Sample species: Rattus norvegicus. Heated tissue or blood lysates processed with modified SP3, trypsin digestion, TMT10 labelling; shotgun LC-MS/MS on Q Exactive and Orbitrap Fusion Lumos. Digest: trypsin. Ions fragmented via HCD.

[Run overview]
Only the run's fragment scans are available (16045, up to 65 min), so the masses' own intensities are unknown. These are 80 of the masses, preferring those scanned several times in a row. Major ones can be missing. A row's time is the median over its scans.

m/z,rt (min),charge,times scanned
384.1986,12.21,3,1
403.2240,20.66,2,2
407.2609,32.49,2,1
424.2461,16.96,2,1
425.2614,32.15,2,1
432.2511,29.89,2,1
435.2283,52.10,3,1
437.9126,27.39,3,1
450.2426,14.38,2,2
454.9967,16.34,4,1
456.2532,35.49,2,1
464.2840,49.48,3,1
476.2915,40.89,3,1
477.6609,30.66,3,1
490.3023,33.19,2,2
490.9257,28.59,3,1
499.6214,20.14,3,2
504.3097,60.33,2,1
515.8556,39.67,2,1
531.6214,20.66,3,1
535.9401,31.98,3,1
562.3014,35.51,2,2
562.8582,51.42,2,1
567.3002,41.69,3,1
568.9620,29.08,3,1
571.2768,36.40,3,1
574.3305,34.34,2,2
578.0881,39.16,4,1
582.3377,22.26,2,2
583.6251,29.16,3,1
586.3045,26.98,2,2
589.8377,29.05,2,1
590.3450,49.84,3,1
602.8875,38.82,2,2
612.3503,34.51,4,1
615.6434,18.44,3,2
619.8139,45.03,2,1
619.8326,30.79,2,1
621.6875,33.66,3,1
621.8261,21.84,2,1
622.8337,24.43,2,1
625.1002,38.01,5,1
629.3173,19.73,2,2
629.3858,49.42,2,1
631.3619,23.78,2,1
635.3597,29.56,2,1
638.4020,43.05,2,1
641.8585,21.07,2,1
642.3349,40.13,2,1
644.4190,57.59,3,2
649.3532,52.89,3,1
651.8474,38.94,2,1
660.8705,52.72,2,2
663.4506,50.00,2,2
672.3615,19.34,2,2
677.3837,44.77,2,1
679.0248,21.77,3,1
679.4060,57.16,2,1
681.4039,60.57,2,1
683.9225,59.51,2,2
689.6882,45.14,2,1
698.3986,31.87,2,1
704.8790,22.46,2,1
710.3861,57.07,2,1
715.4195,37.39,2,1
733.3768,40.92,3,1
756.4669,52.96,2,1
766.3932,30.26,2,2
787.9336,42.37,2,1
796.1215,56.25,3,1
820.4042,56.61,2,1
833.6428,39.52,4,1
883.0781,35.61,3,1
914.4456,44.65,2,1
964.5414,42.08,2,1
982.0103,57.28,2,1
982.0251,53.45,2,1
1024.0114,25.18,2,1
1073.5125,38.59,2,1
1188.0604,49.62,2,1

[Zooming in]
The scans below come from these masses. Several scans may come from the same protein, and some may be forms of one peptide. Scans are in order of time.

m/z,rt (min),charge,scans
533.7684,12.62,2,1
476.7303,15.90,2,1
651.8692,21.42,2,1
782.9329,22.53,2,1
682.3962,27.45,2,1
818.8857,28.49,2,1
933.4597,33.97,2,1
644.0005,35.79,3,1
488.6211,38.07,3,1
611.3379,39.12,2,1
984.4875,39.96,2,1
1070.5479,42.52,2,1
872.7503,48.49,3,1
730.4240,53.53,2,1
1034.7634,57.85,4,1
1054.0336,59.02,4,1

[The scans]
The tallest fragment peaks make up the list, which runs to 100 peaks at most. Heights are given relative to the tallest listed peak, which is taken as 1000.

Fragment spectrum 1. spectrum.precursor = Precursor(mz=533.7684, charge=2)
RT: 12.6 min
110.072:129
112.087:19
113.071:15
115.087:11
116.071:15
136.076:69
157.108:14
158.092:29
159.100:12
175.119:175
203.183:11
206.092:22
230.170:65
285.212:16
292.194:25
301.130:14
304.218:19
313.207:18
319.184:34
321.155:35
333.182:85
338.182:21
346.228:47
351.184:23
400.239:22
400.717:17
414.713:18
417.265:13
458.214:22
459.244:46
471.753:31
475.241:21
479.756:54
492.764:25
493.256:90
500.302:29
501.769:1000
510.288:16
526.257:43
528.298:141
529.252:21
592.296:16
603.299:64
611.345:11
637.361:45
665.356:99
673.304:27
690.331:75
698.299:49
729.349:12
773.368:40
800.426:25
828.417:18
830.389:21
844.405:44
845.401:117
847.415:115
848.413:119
Interpreted peaks: 112.09 immonium R-NH3, 157.11 y(1)-H2O, 158.09 y(1)-NH3, 175.12 y(1), 230.17 intact tag, 400.24 b(2)-CH4SO, 458.21 y(3)-NH3, 475.24 y(3), 501.77 precursor-CH4SO++, 528.30 b(4)-CH4SO, 592.30 b(4), 603.30 y(5), 673.30 y(6)-NH3, 690.33 y(6), 828.42 b(6)-CH4SO
Top candidate: [+229.1629]-M[+15.9949]SAGNWR
Chance of being right: 90%
Also possible: none

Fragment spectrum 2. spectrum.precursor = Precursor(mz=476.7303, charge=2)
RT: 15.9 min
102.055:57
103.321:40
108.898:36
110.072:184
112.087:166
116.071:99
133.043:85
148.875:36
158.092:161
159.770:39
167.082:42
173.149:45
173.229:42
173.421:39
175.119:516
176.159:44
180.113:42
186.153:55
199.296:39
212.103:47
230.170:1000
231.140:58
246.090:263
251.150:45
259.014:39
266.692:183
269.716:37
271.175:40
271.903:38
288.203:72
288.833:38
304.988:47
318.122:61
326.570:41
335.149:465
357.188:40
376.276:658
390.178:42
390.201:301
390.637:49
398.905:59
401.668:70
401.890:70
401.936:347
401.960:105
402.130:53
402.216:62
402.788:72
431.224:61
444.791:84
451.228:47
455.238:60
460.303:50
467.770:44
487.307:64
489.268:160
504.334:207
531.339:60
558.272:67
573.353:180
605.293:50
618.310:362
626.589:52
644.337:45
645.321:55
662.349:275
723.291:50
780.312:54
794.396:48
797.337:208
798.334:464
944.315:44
Interpreted peaks: no ion series assigned
Top candidate: unassigned

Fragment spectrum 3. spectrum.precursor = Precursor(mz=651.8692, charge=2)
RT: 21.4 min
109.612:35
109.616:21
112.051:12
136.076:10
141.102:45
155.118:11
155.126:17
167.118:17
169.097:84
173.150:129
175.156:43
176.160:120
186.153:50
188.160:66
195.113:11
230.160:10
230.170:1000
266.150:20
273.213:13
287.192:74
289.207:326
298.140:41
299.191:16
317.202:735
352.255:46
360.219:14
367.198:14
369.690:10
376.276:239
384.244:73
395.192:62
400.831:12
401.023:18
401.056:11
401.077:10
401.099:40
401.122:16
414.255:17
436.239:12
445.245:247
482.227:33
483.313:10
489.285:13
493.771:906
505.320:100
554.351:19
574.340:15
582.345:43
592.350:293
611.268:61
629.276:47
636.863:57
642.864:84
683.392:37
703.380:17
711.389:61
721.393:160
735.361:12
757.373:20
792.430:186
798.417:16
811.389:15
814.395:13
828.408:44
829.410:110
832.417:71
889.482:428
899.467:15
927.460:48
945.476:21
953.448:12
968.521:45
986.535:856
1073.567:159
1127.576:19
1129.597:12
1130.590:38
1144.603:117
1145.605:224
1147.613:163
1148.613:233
Interpreted peaks: 141.10 internal PA-CO, 167.12 internal PP-CO, 169.10 internal PA, 195.11 internal PP, 230.17 intact tag, 266.15 internal PPA, 289.21 a(1), 298.14 internal PAE, 317.20 b(1), 376.28 y(1), 395.19 internal PPAE, 414.26 b(2), 436.24 y(6)-H2O++, 445.25 y(6)++, 482.23 internal PPAES, 483.31 a(3), 493.77 y(7)++, 505.32 y(2), 554.35 a(4), 574.34 y(3)-H2O, 582.35 b(4), 592.35 y(3), 611.27 internal PPAESE, 642.86 precursor-H2O++, 683.39 a(5), 703.38 y(4)-H2O, 711.39 b(5), 721.39 y(4), 792.43 y(5), 798.42 b(6), 889.48 y(6), 899.47 a(7), 927.46 b(7), 968.52 y(7)-H2O, 986.54 y(7)
Top candidate: [+229.1629]-SPPAESEK[+229.1629]
Chance of being right: 99%
Also possible: none

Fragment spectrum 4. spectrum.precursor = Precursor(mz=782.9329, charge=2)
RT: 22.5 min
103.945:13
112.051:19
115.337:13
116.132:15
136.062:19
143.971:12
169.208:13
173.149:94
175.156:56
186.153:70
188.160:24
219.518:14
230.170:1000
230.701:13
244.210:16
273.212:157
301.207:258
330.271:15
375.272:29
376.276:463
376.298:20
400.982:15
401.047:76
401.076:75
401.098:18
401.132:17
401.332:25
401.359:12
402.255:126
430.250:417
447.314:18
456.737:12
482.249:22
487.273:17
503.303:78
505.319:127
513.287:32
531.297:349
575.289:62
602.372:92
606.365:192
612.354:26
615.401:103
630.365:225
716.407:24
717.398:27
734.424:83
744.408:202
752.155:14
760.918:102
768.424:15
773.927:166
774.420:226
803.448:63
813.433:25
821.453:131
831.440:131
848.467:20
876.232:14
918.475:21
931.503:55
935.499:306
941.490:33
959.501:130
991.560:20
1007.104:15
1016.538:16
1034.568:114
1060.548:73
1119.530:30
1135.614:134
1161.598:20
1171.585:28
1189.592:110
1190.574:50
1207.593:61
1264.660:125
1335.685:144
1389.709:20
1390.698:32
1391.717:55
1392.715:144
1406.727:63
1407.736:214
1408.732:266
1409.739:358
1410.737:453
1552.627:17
Interpreted peaks: 230.17 intact tag, 273.21 a(1), 301.21 b(1), 376.28 y(1), 402.26 a(2), 430.25 b(2), 503.30 a(3), 505.32 y(2), 513.29 b(3)-H2O, 531.30 b(3), 602.37 a(4), 606.37 y(3), 612.35 b(4)-H2O, 630.37 b(4), 716.41 y(4)-H2O, 717.40 y(4)-NH3, 734.42 y(4), 744.41 b(5), 773.93 precursor-H2O++, 774.42 precursor-NH3++, 803.45 y(5)-H2O, 813.43 b(6)-H2O, 821.45 y(5), 831.44 b(6), 918.48 y(6)-NH3, 931.50 a(7), 935.50 y(6), 941.49 b(7)-H2O, 959.50 b(7), 1034.57 y(7), 1060.55 b(8), 1135.61 y(8), 1161.60 a(9), 1171.59 b(9)-H2O, 1189.59 b(9), 1264.66 y(9)
Top candidate: [+229.1629]-AETVNSQTEK[+229.1629]
Chance of being right: 99%
Also possible: none

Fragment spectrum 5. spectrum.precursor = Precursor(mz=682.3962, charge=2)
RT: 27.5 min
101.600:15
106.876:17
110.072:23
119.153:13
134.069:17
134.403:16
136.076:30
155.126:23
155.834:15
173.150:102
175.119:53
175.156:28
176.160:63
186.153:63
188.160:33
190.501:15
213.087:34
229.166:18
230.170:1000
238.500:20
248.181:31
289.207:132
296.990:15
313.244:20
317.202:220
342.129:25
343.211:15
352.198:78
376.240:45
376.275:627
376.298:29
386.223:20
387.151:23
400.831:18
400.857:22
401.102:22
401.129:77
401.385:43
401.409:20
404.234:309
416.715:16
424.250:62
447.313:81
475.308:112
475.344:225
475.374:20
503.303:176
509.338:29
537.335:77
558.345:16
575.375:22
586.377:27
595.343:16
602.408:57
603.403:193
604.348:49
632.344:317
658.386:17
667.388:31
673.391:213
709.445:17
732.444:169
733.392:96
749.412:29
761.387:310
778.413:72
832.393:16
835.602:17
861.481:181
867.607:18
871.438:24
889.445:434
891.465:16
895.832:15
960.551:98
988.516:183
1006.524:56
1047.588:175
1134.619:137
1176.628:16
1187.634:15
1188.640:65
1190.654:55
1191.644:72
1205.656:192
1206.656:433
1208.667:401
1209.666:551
Interpreted peaks: 230.17 intact tag, 289.21 a(1), 317.20 b(1), 376.24 a(2), 376.28 y(1), 386.22 b(2)-H2O, 387.15 internal EEQ, 404.23 b(2), 475.31 a(3), 475.34 y(2), 503.30 b(3), 586.38 y(3)-NH3, 603.40 y(3), 604.35 a(4), 632.34 b(4), 673.39 precursor-H2O++, 732.44 y(4), 733.39 a(5), 761.39 b(5), 861.48 y(5), 871.44 b(6)-H2O, 889.45 b(6), 960.55 y(6), 988.52 b(7), 1047.59 y(7)
Top candidate: [+229.1629]-SSVEEQVK[+229.1629]
Chance of being right: 99%
Also possible: none

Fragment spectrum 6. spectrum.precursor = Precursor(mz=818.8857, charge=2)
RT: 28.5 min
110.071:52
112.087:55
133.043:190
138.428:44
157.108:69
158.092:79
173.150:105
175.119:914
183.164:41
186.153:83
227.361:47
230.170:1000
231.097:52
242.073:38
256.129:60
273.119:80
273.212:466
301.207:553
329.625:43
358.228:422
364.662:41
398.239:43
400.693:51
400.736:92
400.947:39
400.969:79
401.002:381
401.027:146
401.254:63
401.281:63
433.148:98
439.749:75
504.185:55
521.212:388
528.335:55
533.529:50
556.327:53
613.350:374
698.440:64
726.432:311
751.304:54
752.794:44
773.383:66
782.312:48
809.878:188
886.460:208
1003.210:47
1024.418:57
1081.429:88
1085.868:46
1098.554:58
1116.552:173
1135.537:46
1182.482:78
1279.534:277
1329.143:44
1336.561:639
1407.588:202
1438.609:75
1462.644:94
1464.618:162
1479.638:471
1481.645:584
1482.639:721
Interpreted peaks: 112.09 immonium R-NH3, 133.04 immonium C(cam), 157.11 y(1)-H2O, 158.09 y(1)-NH3, 175.12 y(1), 230.17 intact tag, 231.10 internal TE, 256.13 internal GPT, 273.12 y(2)-NH3, 273.21 a(1), 301.21 b(1), 358.23 b(2), 433.15 y(3)-NH3, 504.19 y(4)-NH3, 521.21 y(4), 528.34 a(4), 556.33 b(4), 613.35 b(5), 698.44 a(6), 726.43 b(6), 751.30 y(6), 809.88 precursor-H2O++, 886.46 b(7), 1024.42 y(8), 1081.43 y(9), 1098.55 b(9)-H2O, 1116.55 b(9), 1182.48 y(10), 1279.53 y(11), 1336.56 y(12), 1462.64 b(12)
Top candidate: [+229.1629]-AGPTGLC[+57.0215]TEAC[+57.0215]DR
Chance of being right: 99%
Also possible: none

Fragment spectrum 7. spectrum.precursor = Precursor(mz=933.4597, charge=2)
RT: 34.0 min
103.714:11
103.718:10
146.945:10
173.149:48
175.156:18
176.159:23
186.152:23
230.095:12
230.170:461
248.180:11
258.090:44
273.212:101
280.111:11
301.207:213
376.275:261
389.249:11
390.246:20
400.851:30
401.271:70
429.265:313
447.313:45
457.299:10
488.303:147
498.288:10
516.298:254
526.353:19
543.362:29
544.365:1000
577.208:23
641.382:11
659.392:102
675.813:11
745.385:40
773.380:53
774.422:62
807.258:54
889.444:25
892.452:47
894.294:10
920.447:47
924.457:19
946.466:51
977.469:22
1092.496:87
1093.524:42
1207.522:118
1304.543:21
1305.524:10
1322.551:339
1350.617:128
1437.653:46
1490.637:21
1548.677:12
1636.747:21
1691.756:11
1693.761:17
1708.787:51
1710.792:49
Interpreted peaks: 230.10 internal PC[+57.0215]-CO, 230.17 intact tag, 258.09 internal PC[+57.0215], 273.21 a(1), 301.21 b(1), 376.28 y(1), 401.27 a(2), 429.27 b(2), 447.31 y(2), 488.30 a(3), 498.29 b(3)-H2O, 516.30 b(3), 526.35 y(3)-H2O, 544.37 y(3), 577.21 internal PC[+57.0215]FGD, 641.38 y(4)-H2O, 659.39 y(4), 675.81 y(10)++, 745.39 a(5), 773.38 b(5), 774.42 y(5), 889.44 y(6), 892.45 a(6), 920.45 b(6), 924.46 precursor-H2O++, 946.47 y(7), 977.47 b(7), 1092.50 b(8), 1207.52 b(9), 1304.54 b(10)-H2O, 1305.52 b(10)-NH3, 1322.55 b(10), 1350.62 y(10), 1437.65 y(11), 1490.64 b(12), 1548.68 y(12)-NH3
Top candidate: [+229.1629]-AQSPC[+57.0215]FGDDDPAK[+229.1629]
Chance of being right: 99%
Also possible: none

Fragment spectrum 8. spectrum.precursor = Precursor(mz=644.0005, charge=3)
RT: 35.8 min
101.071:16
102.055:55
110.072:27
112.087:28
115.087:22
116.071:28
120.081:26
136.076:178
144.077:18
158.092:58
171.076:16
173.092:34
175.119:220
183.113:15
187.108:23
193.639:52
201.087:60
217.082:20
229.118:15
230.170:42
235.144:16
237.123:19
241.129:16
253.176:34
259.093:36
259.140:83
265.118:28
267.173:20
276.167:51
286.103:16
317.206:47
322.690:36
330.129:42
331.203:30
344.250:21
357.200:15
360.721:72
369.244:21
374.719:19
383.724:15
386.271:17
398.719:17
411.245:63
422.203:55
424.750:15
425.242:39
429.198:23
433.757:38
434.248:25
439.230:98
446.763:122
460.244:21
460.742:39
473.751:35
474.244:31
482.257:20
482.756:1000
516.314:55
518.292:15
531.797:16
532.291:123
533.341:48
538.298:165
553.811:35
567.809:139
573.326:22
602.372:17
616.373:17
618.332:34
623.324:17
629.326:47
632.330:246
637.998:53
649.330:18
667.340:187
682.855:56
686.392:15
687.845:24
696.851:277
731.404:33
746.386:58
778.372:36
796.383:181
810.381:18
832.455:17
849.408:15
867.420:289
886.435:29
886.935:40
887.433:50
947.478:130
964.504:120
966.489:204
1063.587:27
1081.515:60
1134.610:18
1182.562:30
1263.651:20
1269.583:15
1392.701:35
Interpreted peaks: 101.07 immonium Q, 102.06 immonium E, 112.09 immonium R-NH3, 120.08 immonium F, 136.08 immonium Y, 158.09 y(1)-NH3, 173.09 internal AE-CO, 175.12 y(1), 193.64 b(1)++, 201.09 internal AE, 217.08 internal TD, 229.12 internal EV, 230.17 intact tag, 237.12 internal YT-CO, 259.09 internal EE, 259.14 y(2)-NH3, 265.12 internal YT, 267.17 b(2)++, 276.17 y(2), 322.69 b(3)-NH3++, 330.13 internal AEE, 331.20 b(3)++, 374.72 b(4)++, 386.27 b(1), 422.20 y(3)-NH3, 425.24 b(5)++, 429.20 internal VAEE, 439.23 y(3), 473.75 b(6)-H2O++, 474.24 b(6)-NH3++, 482.76 b(6)++, 516.31 b(2)-NH3, 532.29 b(7)++, 533.34 b(2), 538.30 y(4), 567.81 b(8)++, 623.32 b(9)-H2O++, 632.33 b(9)++, 638.00 precursor-H2O+++, 649.33 y(5)-H2O, 667.34 y(5), 687.85 b(10)-H2O++, 696.85 b(10)++, 731.40 b(4)-NH3, 746.39 b(11)++, 778.37 y(6)-H2O, 796.38 y(6), 832.46 b(5)-NH3, 849.41 y(7)-H2O, 867.42 y(7), 947.48 b(6)-NH3, 964.50 b(6), 966.49 y(8), 1081.52 y(9), 1134.61 b(8), 1182.56 y(10), 1263.65 b(9), 1392.70 b(10)
Top candidate: [+229.1629]-RFQSTDVAEEVYTR
Chance of being right: 99%
Also possible: none

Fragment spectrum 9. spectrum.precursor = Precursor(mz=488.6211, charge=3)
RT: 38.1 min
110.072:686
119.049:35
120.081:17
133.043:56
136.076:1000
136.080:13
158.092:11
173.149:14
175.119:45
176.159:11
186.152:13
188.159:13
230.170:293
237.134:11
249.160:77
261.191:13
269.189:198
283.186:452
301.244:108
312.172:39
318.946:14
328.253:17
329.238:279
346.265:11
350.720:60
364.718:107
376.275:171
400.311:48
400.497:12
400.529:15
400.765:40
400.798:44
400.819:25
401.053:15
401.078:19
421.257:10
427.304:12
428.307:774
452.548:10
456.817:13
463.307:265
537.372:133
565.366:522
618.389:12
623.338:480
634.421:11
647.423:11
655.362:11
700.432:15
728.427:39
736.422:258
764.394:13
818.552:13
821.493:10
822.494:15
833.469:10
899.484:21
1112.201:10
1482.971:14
Interpreted peaks: 110.07 immonium H, 133.04 immonium C(cam), 136.08 immonium Y, 230.17 intact tag, 237.13 internal VH, 283.19 b(3)++, 301.24 a(1), 312.17 y(3)++, 329.24 b(1), 364.72 b(4)++, 376.28 y(1), 400.31 a(2), 421.26 b(5)++, 428.31 b(2), 463.31 y(2), 537.37 a(3), 565.37 b(3), 623.34 y(3), 700.43 a(4), 728.43 b(4), 736.42 y(4), 899.48 y(5)
Top candidate: [+229.1629]-VVHYLC[+57.0215]SK[+229.1629]
Chance of being right: 99%
Also possible: none

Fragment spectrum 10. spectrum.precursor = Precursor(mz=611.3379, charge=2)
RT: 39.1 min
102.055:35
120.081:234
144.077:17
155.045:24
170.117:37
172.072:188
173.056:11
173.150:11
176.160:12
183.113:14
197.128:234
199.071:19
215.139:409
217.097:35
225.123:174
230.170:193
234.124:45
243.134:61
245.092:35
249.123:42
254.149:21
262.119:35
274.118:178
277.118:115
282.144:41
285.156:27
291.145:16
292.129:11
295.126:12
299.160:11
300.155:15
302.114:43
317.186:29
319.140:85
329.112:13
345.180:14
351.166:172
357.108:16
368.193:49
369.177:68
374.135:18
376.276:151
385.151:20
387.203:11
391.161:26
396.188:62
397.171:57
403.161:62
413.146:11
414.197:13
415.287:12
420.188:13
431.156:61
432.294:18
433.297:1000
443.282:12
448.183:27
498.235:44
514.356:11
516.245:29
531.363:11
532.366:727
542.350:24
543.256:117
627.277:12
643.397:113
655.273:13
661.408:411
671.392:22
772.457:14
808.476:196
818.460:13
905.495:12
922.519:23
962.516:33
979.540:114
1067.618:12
Interpreted peaks: 102.06 a(1), 120.08 immonium F, 144.08 internal GN-CO, 172.07 internal GN, 215.14 a(2), 225.12 b(2)-H2O, 230.17 intact tag, 234.12 internal NF-CO, 243.13 b(2), 249.12 internal FE-CO, 262.12 internal NF, 277.12 internal FE, 282.14 b(3)-H2O, 285.16 internal IGN, 300.16 b(3), 319.14 internal GNF, 376.28 y(1), 391.16 internal NFE, 396.19 b(4)-H2O, 397.17 b(4)-NH3, 414.20 b(4), 415.29 y(2)-H2O, 433.30 y(2), 448.18 internal GNFE, 514.36 y(3)-H2O, 532.37 y(3), 543.26 b(5)-H2O, 643.40 y(4)-H2O, 661.41 y(4), 808.48 y(5), 905.50 y(6)-NH3, 922.52 y(6), 962.52 y(7)-NH3, 979.54 y(7)
Top candidate: EIGNFEVGK[+229.1629]
Chance of being right: 99%
Also possible: none

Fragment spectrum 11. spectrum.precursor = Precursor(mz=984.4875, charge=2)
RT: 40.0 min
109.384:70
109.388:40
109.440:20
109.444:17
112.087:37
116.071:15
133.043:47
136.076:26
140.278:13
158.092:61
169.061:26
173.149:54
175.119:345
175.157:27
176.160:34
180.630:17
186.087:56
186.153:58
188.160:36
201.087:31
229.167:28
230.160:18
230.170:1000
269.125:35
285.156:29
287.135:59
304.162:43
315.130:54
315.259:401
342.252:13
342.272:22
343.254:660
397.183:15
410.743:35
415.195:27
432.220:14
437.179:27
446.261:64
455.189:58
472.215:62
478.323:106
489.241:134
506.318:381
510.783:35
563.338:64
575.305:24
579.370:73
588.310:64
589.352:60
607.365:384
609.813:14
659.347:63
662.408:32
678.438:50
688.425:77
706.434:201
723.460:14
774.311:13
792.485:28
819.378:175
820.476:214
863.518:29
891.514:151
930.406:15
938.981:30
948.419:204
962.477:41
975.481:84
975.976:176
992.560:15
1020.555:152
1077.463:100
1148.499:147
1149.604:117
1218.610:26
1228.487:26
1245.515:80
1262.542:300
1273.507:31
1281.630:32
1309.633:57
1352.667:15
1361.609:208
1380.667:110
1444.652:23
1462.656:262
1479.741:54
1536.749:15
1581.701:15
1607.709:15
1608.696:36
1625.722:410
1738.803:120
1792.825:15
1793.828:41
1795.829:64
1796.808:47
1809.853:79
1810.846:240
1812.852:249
Interpreted peaks: 112.09 immonium R-NH3, 133.04 immonium C(cam), 136.08 immonium Y, 158.09 y(1)-NH3, 175.12 y(1), 186.09 internal NA, 201.09 internal AE, 230.17 intact tag, 285.16 internal VNA, 287.14 y(2)-NH3, 304.16 y(2), 315.13 internal NAE, 315.26 a(1), 343.25 b(1), 415.20 y(3)-NH3, 432.22 y(3), 472.22 y(4)-NH3, 478.32 a(2), 489.24 y(4), 506.32 b(2), 579.37 a(3), 588.31 y(5), 589.35 b(3)-H2O, 607.37 b(3), 659.35 y(6), 678.44 a(4), 688.43 b(4)-H2O, 706.43 b(4), 792.49 a(5), 819.38 y(7), 820.48 b(5), 863.52 a(6), 891.51 b(6), 930.41 y(8)-H2O, 948.42 y(8), 975.48 precursor-H2O++, 975.98 precursor-NH3++, 992.56 a(7), 1020.56 b(7), 1077.46 y(9), 1148.50 y(10), 1149.60 b(8), 1245.52 y(11)-NH3, 1262.54 y(11), 1281.63 a(9), 1309.63 b(9), 1352.67 a(10), 1361.61 y(12), 1380.67 b(10), 1444.65 y(13)-H2O, 1462.66 y(13), 1479.74 b(11), 1536.75 b(12), 1607.71 y(14)-H2O, 1608.70 y(14)-NH3, 1625.72 y(14)
Top candidate: [+229.1629]-LYTVNAEEC[+57.0215]AVGQER
Chance of being right: 99%
Also possible: none

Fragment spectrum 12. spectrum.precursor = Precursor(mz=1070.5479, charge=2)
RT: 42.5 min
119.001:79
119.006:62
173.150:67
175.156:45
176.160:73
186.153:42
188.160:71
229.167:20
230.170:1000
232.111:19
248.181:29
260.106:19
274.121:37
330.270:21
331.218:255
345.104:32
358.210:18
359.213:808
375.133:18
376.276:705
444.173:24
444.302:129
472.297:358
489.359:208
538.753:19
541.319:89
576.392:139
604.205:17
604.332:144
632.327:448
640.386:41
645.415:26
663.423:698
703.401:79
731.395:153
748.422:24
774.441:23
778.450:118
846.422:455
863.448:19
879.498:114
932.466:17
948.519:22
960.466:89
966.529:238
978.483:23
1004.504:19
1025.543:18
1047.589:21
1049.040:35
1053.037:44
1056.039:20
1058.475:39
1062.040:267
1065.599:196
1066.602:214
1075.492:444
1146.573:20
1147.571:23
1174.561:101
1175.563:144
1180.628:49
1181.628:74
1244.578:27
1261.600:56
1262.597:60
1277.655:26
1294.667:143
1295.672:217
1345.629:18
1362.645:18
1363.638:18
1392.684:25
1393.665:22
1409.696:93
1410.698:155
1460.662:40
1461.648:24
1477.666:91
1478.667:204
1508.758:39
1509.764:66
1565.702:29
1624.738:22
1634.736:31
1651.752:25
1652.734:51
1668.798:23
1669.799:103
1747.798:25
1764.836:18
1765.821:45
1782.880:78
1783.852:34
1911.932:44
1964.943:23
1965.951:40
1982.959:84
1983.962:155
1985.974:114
Interpreted peaks: 230.17 intact tag, 232.11 internal C[+57.0215]V-CO, 260.11 internal C[+57.0215]V, 274.12 internal LC[+57.0215], 331.22 a(1), 345.10 internal DND, 359.21 b(1), 375.13 internal C[+57.0215]VD, 376.28 y(1), 444.17 internal VDND, 444.30 a(2), 472.30 b(2), 489.36 y(2), 576.39 y(3), 604.33 a(3), 632.33 b(3), 645.42 y(4)-H2O, 663.42 y(4), 703.40 a(4), 731.40 b(4), 778.45 y(5), 846.42 b(5), 879.50 y(6), 932.47 a(6), 948.52 y(7)-H2O, 960.47 b(6), 966.53 y(7), 1047.59 y(8)-H2O, 1058.48 b(7)-NH3, 1062.04 precursor-NH3++, 1065.60 y(8), 1066.60 y(8) isotope, 1075.49 b(7), 1146.57 a(8), 1147.57 a(8) isotope, 1174.56 b(8), 1175.56 b(8) isotope, 1180.63 y(9), 1261.60 b(9), 1262.60 b(9) isotope, 1294.67 y(10), 1295.67 y(10) isotope, 1362.65 b(10), 1363.64 b(10) isotope, 1409.70 y(11), 1410.70 y(11) isotope, 1477.67 b(11), 1508.76 y(12), 1509.76 y(12) isotope, 1668.80 y(13), 1747.80 b(14)-NH3
Top candidate: [+229.1629]-ELC[+57.0215]VDNDVSTDSSLK[+229.1629]
Chance of being right: 99%
Also possible: none

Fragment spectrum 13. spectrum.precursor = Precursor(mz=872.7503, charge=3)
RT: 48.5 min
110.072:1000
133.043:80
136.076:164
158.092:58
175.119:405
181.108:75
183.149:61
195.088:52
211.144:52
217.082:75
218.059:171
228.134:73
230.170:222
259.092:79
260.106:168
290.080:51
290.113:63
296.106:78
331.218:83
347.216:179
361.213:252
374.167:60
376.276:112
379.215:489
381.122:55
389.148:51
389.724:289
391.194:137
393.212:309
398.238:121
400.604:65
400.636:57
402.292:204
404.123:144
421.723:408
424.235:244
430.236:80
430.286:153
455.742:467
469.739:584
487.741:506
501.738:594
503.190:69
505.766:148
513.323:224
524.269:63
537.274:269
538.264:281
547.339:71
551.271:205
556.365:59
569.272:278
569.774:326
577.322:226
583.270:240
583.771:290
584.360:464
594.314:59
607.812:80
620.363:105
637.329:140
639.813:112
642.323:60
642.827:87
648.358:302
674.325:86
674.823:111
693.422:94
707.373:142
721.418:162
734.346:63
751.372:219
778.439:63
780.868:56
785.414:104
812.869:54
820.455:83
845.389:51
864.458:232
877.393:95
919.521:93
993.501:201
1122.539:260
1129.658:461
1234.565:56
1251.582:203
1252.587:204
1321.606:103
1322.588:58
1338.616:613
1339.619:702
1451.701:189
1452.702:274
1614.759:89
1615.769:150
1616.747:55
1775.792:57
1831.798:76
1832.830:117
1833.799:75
Interpreted peaks: 110.07 immonium H, 133.04 immonium C(cam), 136.08 immonium Y, 158.09 y(1)-NH3, 175.12 y(1), 195.09 internal HG, 217.08 internal SE, 218.06 internal GC[+57.0215], 228.13 internal LN, 230.17 intact tag, 259.09 internal EE, 331.22 b(1), 374.17 y(3)-NH3, 381.12 internal GC[+57.0215]Y, 391.19 y(3), 393.21 b(5)++, 402.29 a(2), 421.72 b(6)++, 430.29 b(2), 501.74 b(7)++, 513.32 b(3)-CH4SO, 538.26 y(4), 577.32 b(3), 583.27 b(8)++, 583.77 b(8)++ isotope, 584.36 b(4)-CH4SO, 620.36 a(4), 637.33 y(5), 639.81 b(9)++, 648.36 b(4), 674.33 b(10)-H2O++, 674.82 b(10)-H2O++ isotope, 721.42 b(5)-CH4SO, 734.35 y(6)-NH3, 751.37 y(6), 778.44 b(6)-CH4SO, 785.41 b(5), 864.46 y(7), 993.50 y(8), 1122.54 y(9), 1234.57 y(10)-NH3, 1251.58 y(10), 1252.59 y(10) isotope, 1338.62 y(11), 1339.62 y(11) isotope, 1451.70 y(12), 1452.70 y(12) isotope, 1614.76 y(13), 1615.77 y(13) isotope
Top candidate: [+229.1629]-TVM[+15.9949]AHGC[+57.0215]YLSEEELNVFSER
Chance of being right: 99%
Also possible: none

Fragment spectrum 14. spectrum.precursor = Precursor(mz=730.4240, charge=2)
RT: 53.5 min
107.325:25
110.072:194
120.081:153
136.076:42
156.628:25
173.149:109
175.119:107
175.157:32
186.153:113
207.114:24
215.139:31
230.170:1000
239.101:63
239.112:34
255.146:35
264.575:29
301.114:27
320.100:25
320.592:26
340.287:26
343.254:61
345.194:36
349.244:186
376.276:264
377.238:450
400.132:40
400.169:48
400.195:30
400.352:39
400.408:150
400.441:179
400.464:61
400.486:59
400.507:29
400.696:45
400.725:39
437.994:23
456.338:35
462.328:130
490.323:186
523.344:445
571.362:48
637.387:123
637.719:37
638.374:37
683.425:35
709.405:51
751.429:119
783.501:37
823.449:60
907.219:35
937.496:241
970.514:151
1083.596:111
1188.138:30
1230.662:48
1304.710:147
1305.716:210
Interpreted peaks: 120.08 immonium F, 230.17 intact tag, 301.11 internal NAD, 349.24 a(1), 376.28 y(1), 377.24 b(1), 462.33 a(2), 490.32 b(2), 523.34 y(2), 637.39 b(3), 638.37 y(3), 709.41 y(4), 751.43 b(4), 823.45 y(5), 937.50 b(6), 970.51 y(6), 1083.60 y(7)
Top candidate: [+229.1629]-FIFNADFK[+229.1629]
Chance of being right: 99%
Also possible: none

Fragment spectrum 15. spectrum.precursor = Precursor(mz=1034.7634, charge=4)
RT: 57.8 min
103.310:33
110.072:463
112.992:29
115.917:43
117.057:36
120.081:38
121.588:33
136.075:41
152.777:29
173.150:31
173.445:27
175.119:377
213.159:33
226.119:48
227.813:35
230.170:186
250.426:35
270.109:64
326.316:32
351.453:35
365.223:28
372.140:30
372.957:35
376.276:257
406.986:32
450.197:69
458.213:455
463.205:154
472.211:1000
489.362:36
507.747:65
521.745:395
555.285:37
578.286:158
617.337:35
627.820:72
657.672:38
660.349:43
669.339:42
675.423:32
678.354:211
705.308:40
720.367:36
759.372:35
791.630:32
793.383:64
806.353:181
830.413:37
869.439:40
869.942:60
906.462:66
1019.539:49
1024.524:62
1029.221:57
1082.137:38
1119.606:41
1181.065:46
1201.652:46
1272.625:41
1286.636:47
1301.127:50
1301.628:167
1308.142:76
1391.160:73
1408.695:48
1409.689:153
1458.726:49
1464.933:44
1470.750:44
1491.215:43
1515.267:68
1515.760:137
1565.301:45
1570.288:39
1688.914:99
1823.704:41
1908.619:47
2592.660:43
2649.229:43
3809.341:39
Interpreted peaks: 110.07 immonium H, 120.08 immonium F, 175.12 y(1), 213.16 internal VI, 230.17 intact tag, 463.21 b(6)-H2O++, 472.21 b(6)++, 521.75 b(7)++, 578.29 b(8)++, 627.82 b(9)++, 660.35 y(5)-H2O, 669.34 b(10)-H2O++, 678.35 y(5), 705.31 b(4), 759.37 y(13)-NH3++, 793.38 y(6), 806.35 b(5), 906.46 y(7)
Top candidate: [+229.1629]-EEGC[+57.0215]THVIVTTAC[+57.0215]GSLREEIQP[+15.9949]GDMVIIDQFIDR picked at isotope +2
Chance of being right: 50%
Also possible: [+229.1629]-EEGC[+57.0215]THVIVTTAC[+57.0215]GSLREEIQPGDM[+15.9949]VIIDQFIDR picked at isotope +2 (prob. 40%)

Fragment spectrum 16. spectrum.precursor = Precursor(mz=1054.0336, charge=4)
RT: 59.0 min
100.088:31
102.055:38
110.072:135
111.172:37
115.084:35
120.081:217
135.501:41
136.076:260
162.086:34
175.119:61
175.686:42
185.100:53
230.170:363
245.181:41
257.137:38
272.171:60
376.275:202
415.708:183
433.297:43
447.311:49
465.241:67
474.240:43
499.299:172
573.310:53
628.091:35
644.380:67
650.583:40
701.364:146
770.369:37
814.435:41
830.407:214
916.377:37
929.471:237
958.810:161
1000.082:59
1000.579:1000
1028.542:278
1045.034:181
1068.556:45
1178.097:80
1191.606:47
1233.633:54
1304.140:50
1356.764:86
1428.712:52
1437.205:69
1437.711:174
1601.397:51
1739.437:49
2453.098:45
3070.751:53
Interpreted peaks: 102.06 immonium E, 110.07 immonium H, 120.08 immonium F, 136.08 immonium Y, 175.12 y(1), 230.17 intact tag, 272.17 y(2), 474.24 b(2), 499.30 y(4), 573.31 b(3), 701.36 b(4), 814.44 y(7), 830.41 b(5), 929.47 b(6), 1028.54 b(7), 1068.56 y(16)-NH3++, 1191.61 b(8)
Top candidate: [+229.1629]-DEVQEVVYFPAVDHEAESK[+229.1629]VEC[+57.0215]TYISIDQVPR picked at isotope +3
Chance of being right: 90%
Also possible: none

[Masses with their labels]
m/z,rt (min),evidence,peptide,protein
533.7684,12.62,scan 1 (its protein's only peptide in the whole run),[+229.1629]-M[+15.9949]SAGNWR,"Similar to tumor necrosis factor receptor superfamily, member 18, isoform CRA_c (A6IUV4) (rests on one peptide)"
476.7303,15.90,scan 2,no label,-
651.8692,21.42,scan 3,[+229.1629]-SPPAESEK[+229.1629],Scaf11
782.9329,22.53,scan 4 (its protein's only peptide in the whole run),[+229.1629]-AETVNSQTEK[+229.1629],Fcrl5 (rests on one peptide)
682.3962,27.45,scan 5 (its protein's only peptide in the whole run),[+229.1629]-SSVEEQVK[+229.1629],Ralgdsl1 (rests on one peptide)
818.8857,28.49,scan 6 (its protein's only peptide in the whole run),[+229.1629]-AGPTGLC[+57.0215]TEAC[+57.0215]DR,Hps4 (rests on one peptide)
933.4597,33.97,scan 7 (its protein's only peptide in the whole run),[+229.1629]-AQSPC[+57.0215]FGDDDPAK[+229.1629],Scrn1 (rests on one peptide)
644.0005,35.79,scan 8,[+229.1629]-RFQSTDVAEEVYTR,Gda
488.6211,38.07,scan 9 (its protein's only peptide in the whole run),[+229.1629]-VVHYLC[+57.0215]SK[+229.1629],Pla2g15 (rests on one peptide)
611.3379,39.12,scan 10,EIGNFEVGK[+229.1629],Gda
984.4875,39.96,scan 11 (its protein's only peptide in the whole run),[+229.1629]-LYTVNAEEC[+57.0215]AVGQER,Eci3 (rests on one peptide)
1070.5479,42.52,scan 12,[+229.1629]-ELC[+57.0215]VDNDVSTDSSLK[+229.1629],Scaf11
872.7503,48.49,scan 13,[+229.1629]-TVM[+15.9949]AHGC[+57.0215]YLSEEELNVFSER,Gda
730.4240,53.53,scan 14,[+229.1629]-FIFNADFK[+229.1629],Cul4a
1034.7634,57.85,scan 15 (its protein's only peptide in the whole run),[+229.1629]-EEGC[+57.0215]THVIVTTAC[+57.0215]GSLREEIQP[+15.9949]GDMVIIDQFIDR picked at isotope +2 (site uncertain),Mtap (rests on one peptide)
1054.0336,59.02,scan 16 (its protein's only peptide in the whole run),[+229.1629]-DEVQEVVYFPAVDHEAESK[+229.1629]VEC[+57.0215]TYISIDQVPR picked at isotope +3,Scrn1 (rests on one peptide)

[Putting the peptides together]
- Scans 3 and 12: 2 peptides of SR-related CTD-associated factor 11 (Scaf11, A0A8I6GKB6). These scans cover residues 358-365 and 494-508 of its 1440 residues.
- Scans 7 and 16: 2 peptides of Secernin-1 (Scrn1, Q6AY84). These scans cover residues 33-64 and 320-332 of its 414 residues.
- Scans 8, 10 and 13: 3 peptides of Guanine deaminase (Gda, Q9WTT6). These scans cover residues 113-126, 275-294 and 385-393 of its 454 residues.